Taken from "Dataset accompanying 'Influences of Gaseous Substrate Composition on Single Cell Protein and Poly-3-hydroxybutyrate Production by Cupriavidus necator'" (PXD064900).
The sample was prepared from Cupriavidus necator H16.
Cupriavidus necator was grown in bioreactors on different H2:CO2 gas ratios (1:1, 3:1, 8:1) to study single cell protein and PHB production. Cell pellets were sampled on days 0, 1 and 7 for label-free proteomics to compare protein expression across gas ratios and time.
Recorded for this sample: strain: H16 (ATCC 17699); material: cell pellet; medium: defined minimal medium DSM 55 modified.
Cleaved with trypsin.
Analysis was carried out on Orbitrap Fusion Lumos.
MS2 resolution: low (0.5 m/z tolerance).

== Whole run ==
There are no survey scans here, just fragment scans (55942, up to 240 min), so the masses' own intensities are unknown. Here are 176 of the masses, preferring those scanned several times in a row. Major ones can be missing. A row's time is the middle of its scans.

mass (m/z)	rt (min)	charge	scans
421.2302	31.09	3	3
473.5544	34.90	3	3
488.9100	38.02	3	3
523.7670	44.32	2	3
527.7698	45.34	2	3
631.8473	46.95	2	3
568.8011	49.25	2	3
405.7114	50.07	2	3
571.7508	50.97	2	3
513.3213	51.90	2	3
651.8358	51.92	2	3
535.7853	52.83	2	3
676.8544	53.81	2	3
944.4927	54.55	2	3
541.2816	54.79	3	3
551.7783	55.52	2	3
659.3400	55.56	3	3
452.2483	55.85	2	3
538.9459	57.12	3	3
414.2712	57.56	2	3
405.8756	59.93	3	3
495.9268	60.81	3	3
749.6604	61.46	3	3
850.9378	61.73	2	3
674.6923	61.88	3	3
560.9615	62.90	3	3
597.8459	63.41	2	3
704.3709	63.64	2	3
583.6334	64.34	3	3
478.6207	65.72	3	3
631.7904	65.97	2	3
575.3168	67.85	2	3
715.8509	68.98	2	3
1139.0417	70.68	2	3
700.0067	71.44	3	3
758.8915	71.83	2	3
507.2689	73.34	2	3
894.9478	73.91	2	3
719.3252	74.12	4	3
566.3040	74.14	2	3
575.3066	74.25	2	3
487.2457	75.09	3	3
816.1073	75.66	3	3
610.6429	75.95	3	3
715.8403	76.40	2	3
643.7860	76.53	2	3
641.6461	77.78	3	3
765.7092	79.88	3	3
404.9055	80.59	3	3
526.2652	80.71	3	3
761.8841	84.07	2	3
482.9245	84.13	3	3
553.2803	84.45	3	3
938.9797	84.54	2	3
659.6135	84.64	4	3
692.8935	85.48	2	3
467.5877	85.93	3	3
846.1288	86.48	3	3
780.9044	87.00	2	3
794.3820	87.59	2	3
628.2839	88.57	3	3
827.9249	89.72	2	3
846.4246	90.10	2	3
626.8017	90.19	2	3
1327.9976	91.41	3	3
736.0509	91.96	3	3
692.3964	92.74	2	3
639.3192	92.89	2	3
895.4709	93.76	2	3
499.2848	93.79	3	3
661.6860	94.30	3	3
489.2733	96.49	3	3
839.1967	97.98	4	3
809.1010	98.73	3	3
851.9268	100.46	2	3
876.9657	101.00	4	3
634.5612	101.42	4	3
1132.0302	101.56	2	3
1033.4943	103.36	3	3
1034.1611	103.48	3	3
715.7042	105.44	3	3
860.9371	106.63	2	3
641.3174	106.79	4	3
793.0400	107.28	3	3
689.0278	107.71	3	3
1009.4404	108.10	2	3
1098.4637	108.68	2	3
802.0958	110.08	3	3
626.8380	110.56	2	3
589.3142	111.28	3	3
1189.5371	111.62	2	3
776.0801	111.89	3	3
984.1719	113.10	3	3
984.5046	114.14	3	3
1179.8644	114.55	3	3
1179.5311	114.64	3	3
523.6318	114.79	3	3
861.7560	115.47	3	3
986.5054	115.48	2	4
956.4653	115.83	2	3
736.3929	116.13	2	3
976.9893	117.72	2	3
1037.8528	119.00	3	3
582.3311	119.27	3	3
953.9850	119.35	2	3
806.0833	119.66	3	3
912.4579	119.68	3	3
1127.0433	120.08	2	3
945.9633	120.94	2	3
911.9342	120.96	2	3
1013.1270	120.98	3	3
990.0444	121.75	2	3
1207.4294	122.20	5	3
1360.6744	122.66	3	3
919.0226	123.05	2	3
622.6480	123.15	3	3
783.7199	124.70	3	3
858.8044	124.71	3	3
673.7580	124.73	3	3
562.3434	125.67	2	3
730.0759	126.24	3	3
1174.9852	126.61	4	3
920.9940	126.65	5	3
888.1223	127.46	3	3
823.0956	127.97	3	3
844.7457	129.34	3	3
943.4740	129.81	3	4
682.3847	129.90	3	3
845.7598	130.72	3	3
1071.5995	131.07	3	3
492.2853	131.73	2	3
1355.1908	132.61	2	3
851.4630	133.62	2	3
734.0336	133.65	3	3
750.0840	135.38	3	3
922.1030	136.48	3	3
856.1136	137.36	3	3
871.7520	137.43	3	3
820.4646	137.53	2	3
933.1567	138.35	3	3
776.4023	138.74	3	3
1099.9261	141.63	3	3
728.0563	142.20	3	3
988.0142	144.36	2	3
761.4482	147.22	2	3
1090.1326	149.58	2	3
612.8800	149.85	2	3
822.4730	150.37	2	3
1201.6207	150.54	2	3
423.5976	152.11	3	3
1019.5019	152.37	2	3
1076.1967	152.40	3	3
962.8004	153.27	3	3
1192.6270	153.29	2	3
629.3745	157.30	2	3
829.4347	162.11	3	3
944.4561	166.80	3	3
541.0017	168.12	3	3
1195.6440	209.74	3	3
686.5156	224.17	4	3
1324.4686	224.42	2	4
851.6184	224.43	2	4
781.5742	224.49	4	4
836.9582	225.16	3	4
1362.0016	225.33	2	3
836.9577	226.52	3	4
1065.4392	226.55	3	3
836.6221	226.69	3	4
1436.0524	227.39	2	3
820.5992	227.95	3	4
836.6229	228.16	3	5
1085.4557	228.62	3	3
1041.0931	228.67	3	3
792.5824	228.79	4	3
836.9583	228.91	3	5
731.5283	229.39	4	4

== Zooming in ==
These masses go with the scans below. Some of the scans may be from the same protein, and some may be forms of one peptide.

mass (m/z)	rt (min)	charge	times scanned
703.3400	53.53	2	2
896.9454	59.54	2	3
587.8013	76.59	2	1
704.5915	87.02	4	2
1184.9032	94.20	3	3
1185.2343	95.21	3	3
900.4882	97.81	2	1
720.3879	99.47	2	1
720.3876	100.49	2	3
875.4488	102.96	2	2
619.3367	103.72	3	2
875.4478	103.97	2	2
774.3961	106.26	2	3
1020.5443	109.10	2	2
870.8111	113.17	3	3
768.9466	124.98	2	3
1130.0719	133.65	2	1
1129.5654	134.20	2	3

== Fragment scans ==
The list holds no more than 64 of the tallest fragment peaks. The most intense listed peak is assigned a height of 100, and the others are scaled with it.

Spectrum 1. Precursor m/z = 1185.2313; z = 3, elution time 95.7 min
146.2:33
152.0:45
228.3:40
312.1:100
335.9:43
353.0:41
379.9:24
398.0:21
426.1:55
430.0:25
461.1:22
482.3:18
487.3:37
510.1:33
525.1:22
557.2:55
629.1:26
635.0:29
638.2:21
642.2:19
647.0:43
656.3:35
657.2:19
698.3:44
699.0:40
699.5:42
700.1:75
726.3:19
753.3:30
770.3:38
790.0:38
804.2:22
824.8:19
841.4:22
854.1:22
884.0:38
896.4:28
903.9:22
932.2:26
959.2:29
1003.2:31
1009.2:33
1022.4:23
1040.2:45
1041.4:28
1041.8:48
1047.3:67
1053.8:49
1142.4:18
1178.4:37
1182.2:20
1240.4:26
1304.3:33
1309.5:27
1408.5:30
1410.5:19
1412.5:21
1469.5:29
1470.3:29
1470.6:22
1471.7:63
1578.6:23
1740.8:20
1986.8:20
Rank 1: SSSATTAAPATVPSAEPGSSDIVPETTAEAAPN[Deamidated]GSPAR
How sure: 55%
Alternatives: something else, probability 45%
Protein: Response regulator (ntrX, Q0K5H1), if the peptide is right
Fragment assignments:
y4: 430.0
y5: 487.3
y8-NH3: 753.3
y8: 770.3
y9: 841.4
y12 or b13: 1142.4
y15: 1469.5
y15 iso1: 1470.3

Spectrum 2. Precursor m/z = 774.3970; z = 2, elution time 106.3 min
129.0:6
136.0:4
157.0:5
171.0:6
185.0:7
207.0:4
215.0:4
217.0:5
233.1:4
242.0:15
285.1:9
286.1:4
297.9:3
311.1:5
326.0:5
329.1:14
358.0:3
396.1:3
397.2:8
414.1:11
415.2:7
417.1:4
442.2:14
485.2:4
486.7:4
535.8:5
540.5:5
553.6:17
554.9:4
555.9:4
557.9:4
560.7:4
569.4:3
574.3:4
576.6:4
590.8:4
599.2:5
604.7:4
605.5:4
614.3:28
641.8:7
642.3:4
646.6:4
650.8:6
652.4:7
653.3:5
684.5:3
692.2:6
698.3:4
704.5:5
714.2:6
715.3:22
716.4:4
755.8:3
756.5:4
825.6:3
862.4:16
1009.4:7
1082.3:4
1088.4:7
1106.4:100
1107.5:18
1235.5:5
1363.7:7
Rank 1: ALGAEPFFTPAEAAR
How sure: 99%
Alternatives: none in contention
Protein: 3-Hydroxyisobutyrate dehydrogenase (H16_A3004, Q0K7E1)
Fragment assignments:
b2: 185.0
b3: 242.0
a4: 285.1
a5: 414.1
b5: 442.2
y10^2+: 553.6
y6: 614.3
y7-NH3: 698.3
y7: 715.3
y7 iso1: 716.4
y8: 862.4
y9: 1009.4
y10: 1106.4
y10 iso1: 1107.5
y11: 1235.5
y13: 1363.7

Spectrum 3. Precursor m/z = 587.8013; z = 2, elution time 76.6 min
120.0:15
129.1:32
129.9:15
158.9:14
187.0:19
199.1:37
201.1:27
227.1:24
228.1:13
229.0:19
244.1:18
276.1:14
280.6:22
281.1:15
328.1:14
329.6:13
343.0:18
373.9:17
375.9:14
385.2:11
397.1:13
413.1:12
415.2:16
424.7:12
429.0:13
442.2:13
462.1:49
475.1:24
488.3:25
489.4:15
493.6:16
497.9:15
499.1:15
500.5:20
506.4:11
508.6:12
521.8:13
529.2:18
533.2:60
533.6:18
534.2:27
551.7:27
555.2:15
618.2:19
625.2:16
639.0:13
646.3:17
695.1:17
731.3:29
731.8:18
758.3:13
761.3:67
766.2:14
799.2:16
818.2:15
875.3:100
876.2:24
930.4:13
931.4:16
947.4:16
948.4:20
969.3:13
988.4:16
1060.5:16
Rank 1: ADLNDLASVEK
How sure: 99%
Alternatives: none in contention
Protein: Acetylornithine aminotransferase (argD, Q0K7C1)
Fragment assignments:
y1-H2O: 129.1
a2: 158.9
b2: 187.0
y2: 276.1
b4-NH3: 397.1
y4: 462.1
b5: 529.2
y5: 533.2
b6-NH3: 625.2
y6: 646.3
y7: 761.3
y8: 875.3
y8 iso1: 876.2
y9: 988.4

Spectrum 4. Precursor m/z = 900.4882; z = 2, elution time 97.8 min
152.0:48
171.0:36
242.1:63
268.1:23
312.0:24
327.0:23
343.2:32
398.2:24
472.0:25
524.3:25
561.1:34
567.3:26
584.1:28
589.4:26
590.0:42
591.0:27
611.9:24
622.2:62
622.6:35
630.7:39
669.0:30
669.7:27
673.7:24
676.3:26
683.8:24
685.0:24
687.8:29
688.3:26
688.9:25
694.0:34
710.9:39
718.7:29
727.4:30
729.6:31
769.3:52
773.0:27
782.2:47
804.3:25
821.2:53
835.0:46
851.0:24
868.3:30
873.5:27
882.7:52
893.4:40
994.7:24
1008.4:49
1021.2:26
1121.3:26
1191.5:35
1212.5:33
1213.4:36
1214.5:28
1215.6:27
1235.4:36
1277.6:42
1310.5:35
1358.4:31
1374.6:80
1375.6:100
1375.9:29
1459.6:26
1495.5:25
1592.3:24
Rank 1: AVALAPGVIDTGM[Oxidation]QATIR
How sure: 90%
Alternatives: none in contention
Protein: Dehydrogenase, related to short-chain alcohol dehydrogenases (H16_A1168, Q0KCG2)
Fragment assignments:
b2: 171.0
b3: 242.1
a5: 398.2
y10^2+: 561.1
y13^2+: 687.8
y8: 893.4
y9: 1008.4
y10: 1121.3
b13: 1212.5
y12: 1277.6
y13: 1374.6

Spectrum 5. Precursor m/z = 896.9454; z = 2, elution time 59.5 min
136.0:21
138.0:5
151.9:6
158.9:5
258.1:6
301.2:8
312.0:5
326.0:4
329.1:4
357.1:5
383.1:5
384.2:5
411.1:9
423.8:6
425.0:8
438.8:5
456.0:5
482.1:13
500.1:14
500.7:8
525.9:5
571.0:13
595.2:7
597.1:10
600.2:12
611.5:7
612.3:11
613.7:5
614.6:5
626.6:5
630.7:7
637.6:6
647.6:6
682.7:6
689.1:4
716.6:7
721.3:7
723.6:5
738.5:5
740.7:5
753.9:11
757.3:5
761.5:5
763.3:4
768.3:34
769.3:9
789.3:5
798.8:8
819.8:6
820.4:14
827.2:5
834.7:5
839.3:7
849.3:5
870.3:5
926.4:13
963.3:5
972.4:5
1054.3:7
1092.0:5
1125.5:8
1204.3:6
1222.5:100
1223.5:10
Rank 1: AADAGGGAPAGASAPAPAGDLK
How sure: 90%
Alternatives: none in contention
Protein: ABC-type transporter, periplasmic component involved in toluene tolerance (ttg2C, Q0K678)
Fragment assignments:
b3: 258.1
b4: 329.1
y3-H2O: 357.1
b6-H2O: 425.0
b7-H2O: 482.1
b7: 500.1
b8: 571.0
y6: 600.2
y14^2+: 612.3
b10-H2O: 721.3
y8: 768.3
y8 iso1: 769.3
y9: 839.3
b12-H2O: 849.3
y10: 926.4
y12: 1054.3
y13: 1125.5
y14: 1222.5
y14 iso1: 1223.5

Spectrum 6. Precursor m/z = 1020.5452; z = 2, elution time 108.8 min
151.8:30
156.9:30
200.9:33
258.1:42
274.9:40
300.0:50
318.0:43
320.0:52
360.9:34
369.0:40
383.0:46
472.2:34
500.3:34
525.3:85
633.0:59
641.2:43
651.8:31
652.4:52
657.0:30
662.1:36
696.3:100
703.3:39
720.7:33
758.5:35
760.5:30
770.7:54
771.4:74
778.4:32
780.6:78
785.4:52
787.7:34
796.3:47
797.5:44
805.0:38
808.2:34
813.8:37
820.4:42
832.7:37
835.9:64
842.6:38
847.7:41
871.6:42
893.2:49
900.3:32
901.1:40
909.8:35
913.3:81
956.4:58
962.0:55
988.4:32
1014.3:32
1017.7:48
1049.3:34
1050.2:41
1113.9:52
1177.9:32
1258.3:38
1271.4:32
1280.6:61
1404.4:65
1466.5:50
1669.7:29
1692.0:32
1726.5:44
Rank 1: TVGIM[Oxidation]LEPVQGEGGVIPATR
How sure: 90%
Alternatives: none in contention
Protein: Acetylornithine aminotransferase (argD, Q0K7C1)
Fragment assignments:
y1-H2O: 156.9
b2: 200.9
b3: 258.1
b5-H2O: 500.3
b7: 760.5
y10 or b9: 956.4
y13: 1280.6
y16: 1669.7

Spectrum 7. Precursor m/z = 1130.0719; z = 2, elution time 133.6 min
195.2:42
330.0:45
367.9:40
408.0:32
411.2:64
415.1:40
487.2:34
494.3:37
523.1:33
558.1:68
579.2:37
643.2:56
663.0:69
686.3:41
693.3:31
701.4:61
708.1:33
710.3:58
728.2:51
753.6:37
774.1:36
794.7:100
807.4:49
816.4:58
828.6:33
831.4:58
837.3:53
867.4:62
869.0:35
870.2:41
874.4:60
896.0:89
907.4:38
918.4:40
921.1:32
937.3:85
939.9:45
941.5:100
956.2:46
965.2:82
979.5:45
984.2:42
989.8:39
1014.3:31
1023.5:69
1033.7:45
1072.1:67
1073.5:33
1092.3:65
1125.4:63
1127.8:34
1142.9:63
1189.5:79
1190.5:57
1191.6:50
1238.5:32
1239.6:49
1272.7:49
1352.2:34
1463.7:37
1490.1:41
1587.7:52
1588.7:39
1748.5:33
Rank 1: DIAEEIGLDLPAM[Oxidation]QATSAQLR with an M+1 precursor
How sure: 75%
Alternatives: something else, probability 25%
Protein: 3-Hydroxyisobutyrate dehydrogenase (H16_A3004, Q0K7E1), if the peptide is right
Fragment assignments:
y4: 487.2
b5: 558.1
b7: 728.2
y8: 874.4
y20^2+: 1072.1
y10: 1092.3
y11: 1189.5
y11 iso1: 1190.5
y15: 1587.7
y15 iso1: 1588.7

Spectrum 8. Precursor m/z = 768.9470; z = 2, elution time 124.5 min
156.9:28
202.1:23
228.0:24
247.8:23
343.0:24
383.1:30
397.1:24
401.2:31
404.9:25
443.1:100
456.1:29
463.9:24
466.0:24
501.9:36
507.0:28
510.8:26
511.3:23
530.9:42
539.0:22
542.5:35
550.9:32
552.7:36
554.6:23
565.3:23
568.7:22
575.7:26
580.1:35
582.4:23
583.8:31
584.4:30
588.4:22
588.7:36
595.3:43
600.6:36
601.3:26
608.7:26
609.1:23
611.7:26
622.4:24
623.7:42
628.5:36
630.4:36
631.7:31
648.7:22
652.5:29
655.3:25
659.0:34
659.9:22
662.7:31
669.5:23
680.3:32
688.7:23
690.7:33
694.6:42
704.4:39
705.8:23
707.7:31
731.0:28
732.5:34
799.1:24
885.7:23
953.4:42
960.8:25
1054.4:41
Rank 1: GLGAALTNALLVPGNR
How sure: 90%
Alternatives: none in contention
Protein: Dehydrogenase, related to short-chain alcohol dehydrogenases (H16_A1168, Q0KCG2)
Fragment assignments:
y1-H2O: 156.9
b3: 228.0
y4: 443.1
b7 or y11^2+: 584.4
y6: 655.3
b8-H2O: 680.3
y9: 953.4
y10: 1054.4

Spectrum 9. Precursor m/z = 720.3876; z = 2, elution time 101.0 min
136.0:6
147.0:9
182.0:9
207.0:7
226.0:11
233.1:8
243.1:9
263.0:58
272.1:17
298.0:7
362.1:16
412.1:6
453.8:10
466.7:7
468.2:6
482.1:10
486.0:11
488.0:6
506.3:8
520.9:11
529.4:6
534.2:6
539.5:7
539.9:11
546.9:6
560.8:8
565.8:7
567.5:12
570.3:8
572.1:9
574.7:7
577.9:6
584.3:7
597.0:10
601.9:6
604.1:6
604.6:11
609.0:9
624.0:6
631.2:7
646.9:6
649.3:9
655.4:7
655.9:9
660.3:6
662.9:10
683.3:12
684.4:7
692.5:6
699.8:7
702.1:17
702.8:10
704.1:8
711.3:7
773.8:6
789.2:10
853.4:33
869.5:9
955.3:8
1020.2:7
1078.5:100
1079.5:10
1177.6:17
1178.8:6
Rank 1: DM[Oxidation]VPQGLLLNAPR
How sure: 99%
Alternatives: none in contention
Protein: Acetylornithine aminotransferase (argD, Q0K7C1)
Fragment assignments:
b2: 263.0
y2: 272.1
b3: 362.1
y10^2+: 539.9
y5: 570.3
y12^2+: 662.9
y6: 683.3
y6 iso1: 684.4
precursor-H2O^2+: 711.3
y8: 853.4
y10: 1078.5
y10 iso1: 1079.5
y11: 1177.6

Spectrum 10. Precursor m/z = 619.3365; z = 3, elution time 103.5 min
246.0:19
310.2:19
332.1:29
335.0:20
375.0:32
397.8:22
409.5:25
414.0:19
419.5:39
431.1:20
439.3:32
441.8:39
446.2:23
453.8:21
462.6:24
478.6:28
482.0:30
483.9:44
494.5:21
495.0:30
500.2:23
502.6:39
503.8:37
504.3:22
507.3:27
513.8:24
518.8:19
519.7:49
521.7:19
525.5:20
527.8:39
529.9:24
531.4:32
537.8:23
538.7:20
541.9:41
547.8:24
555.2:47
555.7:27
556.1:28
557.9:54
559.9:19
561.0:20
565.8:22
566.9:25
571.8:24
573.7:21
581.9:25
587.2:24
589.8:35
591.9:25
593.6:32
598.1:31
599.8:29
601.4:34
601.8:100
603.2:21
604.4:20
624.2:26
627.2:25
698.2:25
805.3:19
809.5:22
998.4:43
Rank 1: ALM[Oxidation]LGKDIGPQLVEEAR
How sure: 99%
Alternatives: none in contention
Protein: Acetylornithine aminotransferase (argD, Q0K7C1)
Fragment assignments:
y2: 246.0
b3: 332.1
y3: 375.0
y4: 504.3
y15^3+: 557.9
y5: 603.2
b12^2+: 627.2
y9: 998.4

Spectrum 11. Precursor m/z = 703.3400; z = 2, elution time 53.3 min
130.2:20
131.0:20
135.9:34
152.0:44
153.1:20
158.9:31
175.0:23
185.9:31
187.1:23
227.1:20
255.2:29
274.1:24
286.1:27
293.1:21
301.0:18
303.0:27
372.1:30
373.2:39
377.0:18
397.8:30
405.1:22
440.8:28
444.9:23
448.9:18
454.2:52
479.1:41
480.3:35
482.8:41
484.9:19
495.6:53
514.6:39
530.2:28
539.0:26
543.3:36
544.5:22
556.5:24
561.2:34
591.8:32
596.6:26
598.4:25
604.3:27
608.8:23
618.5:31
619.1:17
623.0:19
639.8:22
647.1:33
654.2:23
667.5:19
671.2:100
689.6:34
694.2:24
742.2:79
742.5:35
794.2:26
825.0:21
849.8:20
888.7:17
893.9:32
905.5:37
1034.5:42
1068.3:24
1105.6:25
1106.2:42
Rank 1: SVNAEYAQAEAPR
How sure: 99%
Alternatives: none in contention
Protein: Dehydrogenase, related to short-chain alcohol dehydrogenases (H16_A1168, Q0KCG2)
Fragment assignments:
Imm-Y: 135.9
y1: 175.0
y2-NH3: 255.2
b3: 301.0
b4 or y7^2+: 372.1
y5: 543.3
y6: 671.2
precursor-H2O^2+: 694.2
y7: 742.2
y8: 905.5
y9: 1034.5
y10: 1105.6

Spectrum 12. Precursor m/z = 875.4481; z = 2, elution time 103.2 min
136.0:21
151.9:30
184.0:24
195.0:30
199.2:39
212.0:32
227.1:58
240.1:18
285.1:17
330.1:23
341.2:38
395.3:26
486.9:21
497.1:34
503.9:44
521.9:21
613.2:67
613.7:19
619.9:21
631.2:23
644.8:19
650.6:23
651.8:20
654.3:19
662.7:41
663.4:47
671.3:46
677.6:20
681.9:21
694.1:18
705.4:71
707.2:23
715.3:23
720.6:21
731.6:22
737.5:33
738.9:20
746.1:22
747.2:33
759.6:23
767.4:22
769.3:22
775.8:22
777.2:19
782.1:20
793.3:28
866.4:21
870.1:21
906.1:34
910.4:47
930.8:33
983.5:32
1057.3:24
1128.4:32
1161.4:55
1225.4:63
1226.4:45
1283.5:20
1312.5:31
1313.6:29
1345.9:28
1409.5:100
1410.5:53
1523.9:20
Rank 1: LINPSPAFYNEPM[Oxidation]LK
How sure: 99%
Alternatives: none in contention
Protein: Acetylornithine aminotransferase (argD, Q0K7C1)
Fragment assignments:
Imm-Y: 136.0
a2: 199.2
b2: 227.1
b3: 341.2
y10^2+: 613.2
y12^2+: 705.4
y6: 747.2
precursor-H2O^2+: 866.4
y7: 910.4
y8: 1057.3
y9: 1128.4
y10: 1225.4
y10 iso1: 1226.4
y11: 1312.5
y11 iso1: 1313.6
y12: 1409.5
y12 iso1: 1410.5

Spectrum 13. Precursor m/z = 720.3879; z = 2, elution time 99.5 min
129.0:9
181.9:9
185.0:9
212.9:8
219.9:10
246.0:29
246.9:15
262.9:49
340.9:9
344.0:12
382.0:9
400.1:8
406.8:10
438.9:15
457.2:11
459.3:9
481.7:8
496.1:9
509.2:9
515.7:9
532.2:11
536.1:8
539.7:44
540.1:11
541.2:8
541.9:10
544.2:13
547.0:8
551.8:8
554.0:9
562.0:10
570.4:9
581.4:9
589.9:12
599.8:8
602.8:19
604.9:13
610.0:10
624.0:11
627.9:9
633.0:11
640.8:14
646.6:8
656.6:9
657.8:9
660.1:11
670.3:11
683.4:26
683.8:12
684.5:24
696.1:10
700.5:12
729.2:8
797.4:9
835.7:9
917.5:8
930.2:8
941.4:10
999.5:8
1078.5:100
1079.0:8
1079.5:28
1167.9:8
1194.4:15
The same precursor as scan 9, but 2 min earlier. The peaks in common include that scan's b2, y5, y6, y10 and y10^2+.
Rank 1: DM[Oxidation]VPQGLLLNAPR
How sure: 98%
Alternatives: none in contention
Protein: Acetylornithine aminotransferase (argD, Q0K7C1)
Fragment assignments:
b2: 262.9
b3-H2O: 344.0
y4: 457.2
b4: 459.3
y10^2+: 539.7
y5: 570.4
y6: 683.4
a7: 729.2
y10: 1078.5

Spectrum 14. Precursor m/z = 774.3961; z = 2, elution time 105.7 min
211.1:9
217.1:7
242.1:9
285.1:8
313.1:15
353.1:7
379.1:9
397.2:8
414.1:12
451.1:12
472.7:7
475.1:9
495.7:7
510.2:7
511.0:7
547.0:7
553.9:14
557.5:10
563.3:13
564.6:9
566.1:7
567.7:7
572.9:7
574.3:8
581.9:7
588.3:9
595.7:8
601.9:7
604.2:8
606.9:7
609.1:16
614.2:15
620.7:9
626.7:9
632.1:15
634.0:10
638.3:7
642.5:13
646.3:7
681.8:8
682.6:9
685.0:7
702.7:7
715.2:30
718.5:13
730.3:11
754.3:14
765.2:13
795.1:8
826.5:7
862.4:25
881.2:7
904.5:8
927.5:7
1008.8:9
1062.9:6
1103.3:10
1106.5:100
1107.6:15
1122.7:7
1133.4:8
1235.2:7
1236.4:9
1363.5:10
The same precursor as scan 2. The peaks in common include that scan's b3, y6, y7, y8, y10, y10^2+ and y13.
Rank 1: ALGAEPFFTPAEAAR
How sure: 99%
Alternatives: none in contention
Protein: 3-Hydroxyisobutyrate dehydrogenase (H16_A3004, Q0K7E1)
Fragment assignments:
b3: 242.1
a4: 285.1
b4: 313.1
a5: 414.1
y10^2+: 553.9
y6: 614.2
y13^2+: 682.6
y7: 715.2
precursor-H2O^2+: 765.2
y8: 862.4
y10: 1106.5
y10 iso1: 1107.6
y13: 1363.5

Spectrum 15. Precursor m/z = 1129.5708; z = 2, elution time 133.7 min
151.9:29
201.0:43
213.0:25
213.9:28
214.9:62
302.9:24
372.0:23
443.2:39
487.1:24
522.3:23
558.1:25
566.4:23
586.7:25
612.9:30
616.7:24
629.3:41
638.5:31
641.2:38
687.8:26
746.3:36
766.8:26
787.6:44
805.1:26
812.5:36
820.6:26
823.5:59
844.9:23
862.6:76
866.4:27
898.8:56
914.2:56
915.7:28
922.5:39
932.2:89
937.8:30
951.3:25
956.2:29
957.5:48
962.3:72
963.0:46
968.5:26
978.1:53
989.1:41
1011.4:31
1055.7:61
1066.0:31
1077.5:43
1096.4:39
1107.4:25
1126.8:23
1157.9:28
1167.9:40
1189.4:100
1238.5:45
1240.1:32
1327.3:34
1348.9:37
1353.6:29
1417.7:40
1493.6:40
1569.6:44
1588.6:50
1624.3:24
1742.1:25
Rank 1: DIAEEIGLDLPAM[Oxidation]QATSAQLR
How sure: 90%
Alternatives: none in contention
Protein: 3-Hydroxyisobutyrate dehydrogenase (H16_A3004, Q0K7E1)
Fragment assignments:
a2: 201.0
y4: 487.1
b5: 558.1
y7: 746.3
b8-H2O: 823.5
y17^2+: 915.7
b9: 956.2
y11: 1189.4
y13: 1417.7

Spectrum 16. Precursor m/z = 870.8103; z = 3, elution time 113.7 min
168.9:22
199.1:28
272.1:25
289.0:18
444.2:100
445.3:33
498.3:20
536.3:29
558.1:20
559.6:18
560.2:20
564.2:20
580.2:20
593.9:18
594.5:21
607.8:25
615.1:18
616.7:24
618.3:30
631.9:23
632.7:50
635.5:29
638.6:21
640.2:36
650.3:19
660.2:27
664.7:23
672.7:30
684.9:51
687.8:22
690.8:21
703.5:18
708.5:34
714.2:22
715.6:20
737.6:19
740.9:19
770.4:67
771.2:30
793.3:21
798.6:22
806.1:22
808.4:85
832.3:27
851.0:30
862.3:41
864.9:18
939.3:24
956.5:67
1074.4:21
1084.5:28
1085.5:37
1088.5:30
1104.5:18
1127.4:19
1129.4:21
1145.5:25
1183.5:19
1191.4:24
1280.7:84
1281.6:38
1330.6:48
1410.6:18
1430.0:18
Relative to scan 6, the neutral mass is about 570.33 Da heavier. The peaks in common include scan 6's y13. Shifted by that mass: that scan's b2 to 771.2 (b7 here), b7 to 1330.6 (b12 here).
Rank 1: LITDKTVGIM[Oxidation]LEPVQGEGGVIPATR
How sure: 90%
Alternatives: none in contention
Protein: Acetylornithine aminotransferase (argD, Q0K7C1)
Fragment assignments:
a2: 199.1
y4: 444.2
y4 iso1: 445.3
y13-H2O^2+: 631.9
b13^2+: 714.2
y8: 770.4
b7: 771.2
precursor-H2O^3+: 864.9
y10-NH3: 939.3
y10: 956.5
b10: 1088.5
y12: 1183.5
y13: 1280.7
y13 iso1: 1281.6
b12: 1330.6

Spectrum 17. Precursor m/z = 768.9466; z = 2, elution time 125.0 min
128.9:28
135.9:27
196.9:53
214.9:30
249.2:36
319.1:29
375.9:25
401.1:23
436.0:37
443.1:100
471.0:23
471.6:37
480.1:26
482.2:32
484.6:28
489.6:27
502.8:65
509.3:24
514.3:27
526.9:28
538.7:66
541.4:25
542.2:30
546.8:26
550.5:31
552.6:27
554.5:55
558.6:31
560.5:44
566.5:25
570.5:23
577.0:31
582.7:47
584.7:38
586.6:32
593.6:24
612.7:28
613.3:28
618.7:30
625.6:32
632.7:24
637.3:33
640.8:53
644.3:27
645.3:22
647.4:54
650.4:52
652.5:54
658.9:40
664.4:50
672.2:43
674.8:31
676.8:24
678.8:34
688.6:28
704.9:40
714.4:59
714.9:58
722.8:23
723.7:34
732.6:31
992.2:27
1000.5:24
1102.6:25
Rank 1: GLGAALTNALLVPGNR
How sure: 60%
Alternatives: something else, probability 40%
Protein: Dehydrogenase, related to short-chain alcohol dehydrogenases (H16_A1168, Q0KCG2), if the peptide is right
Fragment assignments:
y4: 443.1
y5: 542.2
b7-H2O: 566.5
y6-H2O: 637.3

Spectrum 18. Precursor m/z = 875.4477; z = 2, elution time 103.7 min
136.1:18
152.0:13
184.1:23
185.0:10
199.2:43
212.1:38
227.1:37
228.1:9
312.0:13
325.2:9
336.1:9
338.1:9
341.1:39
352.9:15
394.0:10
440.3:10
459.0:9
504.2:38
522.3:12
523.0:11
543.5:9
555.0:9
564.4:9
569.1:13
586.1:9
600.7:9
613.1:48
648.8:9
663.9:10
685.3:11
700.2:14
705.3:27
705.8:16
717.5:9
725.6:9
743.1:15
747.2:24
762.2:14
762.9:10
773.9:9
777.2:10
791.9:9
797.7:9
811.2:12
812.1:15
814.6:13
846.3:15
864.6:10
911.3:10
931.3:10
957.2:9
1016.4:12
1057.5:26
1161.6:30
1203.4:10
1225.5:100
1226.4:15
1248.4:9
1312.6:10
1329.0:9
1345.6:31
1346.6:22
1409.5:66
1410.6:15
The same precursor as scan 12. The peaks in common include that scan's b3, y6, y8, y10, y10^2+, y11, y12 and y12^2+.
Rank 1: LINPSPAFYNEPM[Oxidation]LK
How sure: 99%
Alternatives: none in contention
Protein: Acetylornithine aminotransferase (argD, Q0K7C1)
Fragment assignments:
Imm-Y: 136.1
a2: 199.2
b2: 227.1
b3: 341.1
y4: 504.2
y10^2+: 613.1
y12^2+: 705.3
y6: 747.2
y13^2+: 762.2
y8: 1057.5
y10: 1225.5
y10 iso1: 1226.4
y11: 1312.6
y12: 1409.5
y12 iso1: 1410.6

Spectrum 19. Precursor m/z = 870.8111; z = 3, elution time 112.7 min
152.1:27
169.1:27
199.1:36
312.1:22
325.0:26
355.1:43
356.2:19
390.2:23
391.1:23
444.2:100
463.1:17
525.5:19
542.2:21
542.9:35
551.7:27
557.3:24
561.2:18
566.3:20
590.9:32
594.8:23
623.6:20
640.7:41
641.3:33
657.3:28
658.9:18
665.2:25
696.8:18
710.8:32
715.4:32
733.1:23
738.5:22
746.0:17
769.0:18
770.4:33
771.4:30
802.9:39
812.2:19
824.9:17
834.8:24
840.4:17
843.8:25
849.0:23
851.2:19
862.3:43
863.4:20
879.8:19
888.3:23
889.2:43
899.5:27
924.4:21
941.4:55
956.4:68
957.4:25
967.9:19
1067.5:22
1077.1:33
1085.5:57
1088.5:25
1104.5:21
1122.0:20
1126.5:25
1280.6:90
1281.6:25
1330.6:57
The same precursor as scan 16. The peaks in common include scan 16's b10, b12, y4, y8, y10 and y13.
Rank 1: LITDKTVGIM[Oxidation]LEPVQGEGGVIPATR
How sure: 90%
Alternatives: none in contention
Protein: Acetylornithine aminotransferase (argD, Q0K7C1)
Fragment assignments:
a2: 199.1
y4: 444.2
y11^2+: 542.9
y5: 557.3
y13^2+: 640.7
b12-NH3^2+ or b12-H2O^2+: 657.3
y8: 770.4
y9: 899.5
b9-NH3: 924.4
b9: 941.4
y10: 956.4
y10 iso1: 957.4
y11-NH3: 1067.5
b10: 1088.5
y13: 1280.6
y13 iso1: 1281.6
b12: 1330.6

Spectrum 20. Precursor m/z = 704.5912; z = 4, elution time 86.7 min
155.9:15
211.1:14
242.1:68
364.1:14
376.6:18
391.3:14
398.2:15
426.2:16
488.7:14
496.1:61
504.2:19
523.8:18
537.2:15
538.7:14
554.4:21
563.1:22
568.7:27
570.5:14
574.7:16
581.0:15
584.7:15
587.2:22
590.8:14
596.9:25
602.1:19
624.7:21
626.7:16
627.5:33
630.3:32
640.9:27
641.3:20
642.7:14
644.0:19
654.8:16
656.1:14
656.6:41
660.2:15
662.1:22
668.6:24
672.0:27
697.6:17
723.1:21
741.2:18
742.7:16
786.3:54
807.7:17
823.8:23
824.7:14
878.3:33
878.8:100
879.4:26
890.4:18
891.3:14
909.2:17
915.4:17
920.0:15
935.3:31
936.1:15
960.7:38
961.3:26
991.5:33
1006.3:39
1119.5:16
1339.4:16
Rank 1: YLHDTPPAPGVDRVQYPGEYEAANR
How sure: 90%
Alternatives: none in contention
Protein: L-lactate dehydrogenase (ldh, Q07251)
Fragment assignments:
b6^2+: 364.1
b11^2+: 574.7
b5: 630.3
y6: 723.1
b15^2+: 823.8
y8: 909.2
y17^2+: 960.7
y9: 1006.3
b20-H2O^2+: 1119.5

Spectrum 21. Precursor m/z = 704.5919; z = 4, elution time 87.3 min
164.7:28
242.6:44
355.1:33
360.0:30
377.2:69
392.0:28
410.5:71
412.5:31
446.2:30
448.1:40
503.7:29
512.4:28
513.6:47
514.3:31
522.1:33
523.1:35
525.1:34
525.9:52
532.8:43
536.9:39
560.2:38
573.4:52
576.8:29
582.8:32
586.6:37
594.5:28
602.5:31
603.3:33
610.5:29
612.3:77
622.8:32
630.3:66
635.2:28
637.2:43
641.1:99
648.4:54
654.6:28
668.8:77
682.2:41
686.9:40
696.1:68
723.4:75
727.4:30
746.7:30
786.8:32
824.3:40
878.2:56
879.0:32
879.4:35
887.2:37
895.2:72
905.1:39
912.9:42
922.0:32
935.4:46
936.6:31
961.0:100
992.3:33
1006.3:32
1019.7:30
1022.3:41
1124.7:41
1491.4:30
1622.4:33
The same precursor as scan 20. Shared peaks include scan 20's b5, y6, y9 and y17^2+.
Rank 1: YLHDTPPAPGVDRVQYPGEYEAANR
How sure: 90%
Alternatives: none in contention
Protein: L-lactate dehydrogenase (ldh, Q07251)
Fragment assignments:
y3: 360.0
y9^2+: 503.7
y5: 560.2
b5: 630.3
y17^3+: 641.1
y6: 723.4
b6: 727.4
b7 or b15^2+: 824.3
b8: 895.2
y16^2+: 912.9
y17^2+: 961.0
b9: 992.3
y9: 1006.3

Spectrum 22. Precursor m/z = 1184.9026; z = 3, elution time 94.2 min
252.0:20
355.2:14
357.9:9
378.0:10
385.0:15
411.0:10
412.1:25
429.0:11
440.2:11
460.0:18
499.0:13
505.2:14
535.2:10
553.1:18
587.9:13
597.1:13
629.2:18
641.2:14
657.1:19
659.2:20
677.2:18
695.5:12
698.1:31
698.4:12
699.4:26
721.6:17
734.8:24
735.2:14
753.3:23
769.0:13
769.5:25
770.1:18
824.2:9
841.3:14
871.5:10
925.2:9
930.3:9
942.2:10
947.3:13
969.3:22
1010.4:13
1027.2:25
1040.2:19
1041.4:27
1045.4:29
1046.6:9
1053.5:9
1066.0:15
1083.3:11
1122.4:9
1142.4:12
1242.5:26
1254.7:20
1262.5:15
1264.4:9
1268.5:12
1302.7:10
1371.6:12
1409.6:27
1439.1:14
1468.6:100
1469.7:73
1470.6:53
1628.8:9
Rank 1: SSSATTAAPATVPSAEPGSSDIVPETTAEAAPNGSPAR
How sure: 90%
Alternatives: none in contention
Protein: Response regulator (ntrX, Q0K5H1)
Fragment assignments:
y8^2+: 385.0
y4-H2O: 412.1
b6: 535.2
b8-H2O: 659.2
b8: 677.2
y7: 698.1
y15^2+: 734.8
y8: 769.5
y19^2+: 942.2
y10: 969.3
y11: 1040.2
b12: 1045.4
b13: 1142.4
y13: 1242.5
y26^2+: 1254.7
y14: 1371.6
y30^2+: 1439.1
y15: 1468.6
y15 iso1: 1469.7

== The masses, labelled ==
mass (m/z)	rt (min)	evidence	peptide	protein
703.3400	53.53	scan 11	SVNAEYAQAEAPR	Dehydrogenase, related to short-chain alcohol dehydrogenases (Q0KCG2)
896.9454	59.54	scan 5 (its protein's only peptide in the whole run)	AADAGGGAPAGASAPAPAGDLK	ttg2C (rests on one peptide)
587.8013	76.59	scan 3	ADLNDLASVEK	argD
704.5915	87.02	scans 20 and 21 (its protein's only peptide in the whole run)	YLHDTPPAPGVDRVQYPGEYEAANR	ldh (rests on one peptide)
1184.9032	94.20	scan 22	SSSATTAAPATVPSAEPGSSDIVPETTAEAAPNGSPAR	ntrX
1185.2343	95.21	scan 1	SSSATTAAPATVPSAEPGSSDIVPETTAEAAPN[Deamidated]GSPAR (uncertain)	ntrX, if the peptide is right
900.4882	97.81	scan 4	AVALAPGVIDTGM[Oxidation]QATIR	Dehydrogenase, related to short-chain alcohol dehydrogenases (Q0KCG2)
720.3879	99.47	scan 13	DM[Oxidation]VPQGLLLNAPR	argD
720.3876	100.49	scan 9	DM[Oxidation]VPQGLLLNAPR	argD
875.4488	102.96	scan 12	LINPSPAFYNEPM[Oxidation]LK	argD
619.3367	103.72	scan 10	ALM[Oxidation]LGKDIGPQLVEEAR	argD
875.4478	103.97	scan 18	LINPSPAFYNEPM[Oxidation]LK	argD
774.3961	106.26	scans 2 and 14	ALGAEPFFTPAEAAR	3-Hydroxyisobutyrate dehydrogenase (Q0K7E1)
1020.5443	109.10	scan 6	TVGIM[Oxidation]LEPVQGEGGVIPATR	argD
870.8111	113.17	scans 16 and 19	LITDKTVGIM[Oxidation]LEPVQGEGGVIPATR	argD
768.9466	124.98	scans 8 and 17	GLGAALTNALLVPGNR	Dehydrogenase, related to short-chain alcohol dehydrogenases (Q0KCG2)
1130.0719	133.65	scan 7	DIAEEIGLDLPAM[Oxidation]QATSAQLR with an M+1 precursor (uncertain)	3-Hydroxyisobutyrate dehydrogenase (Q0K7E1), if the peptide is right
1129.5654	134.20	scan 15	DIAEEIGLDLPAM[Oxidation]QATSAQLR	3-Hydroxyisobutyrate dehydrogenase (Q0K7E1)

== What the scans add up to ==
- Scans 2, 14 and 15: 2 peptides of 3-Hydroxyisobutyrate dehydrogenase (H16_A3004, Q0K7E1). These scans cover residues 48-62 and 252-272 of its 293 residues. Scan 7 may belong here too.
- Scans 3, 6, 9, 10, 12, 13, 16, 18 and 19: 6 peptides of Acetylornithine aminotransferase (argD, Q0K7C1). These scans cover residues 68-82, 164-199 and 334-363 of its 395 residues.
- Scans 4, 8 and 11: 3 peptides of Dehydrogenase, related to short-chain alcohol dehydrogenases (H16_A1168, Q0KCG2). These scans cover residues 16-31, 170-182 and 186-203 of its 252 residues. Scan 17 may belong here too.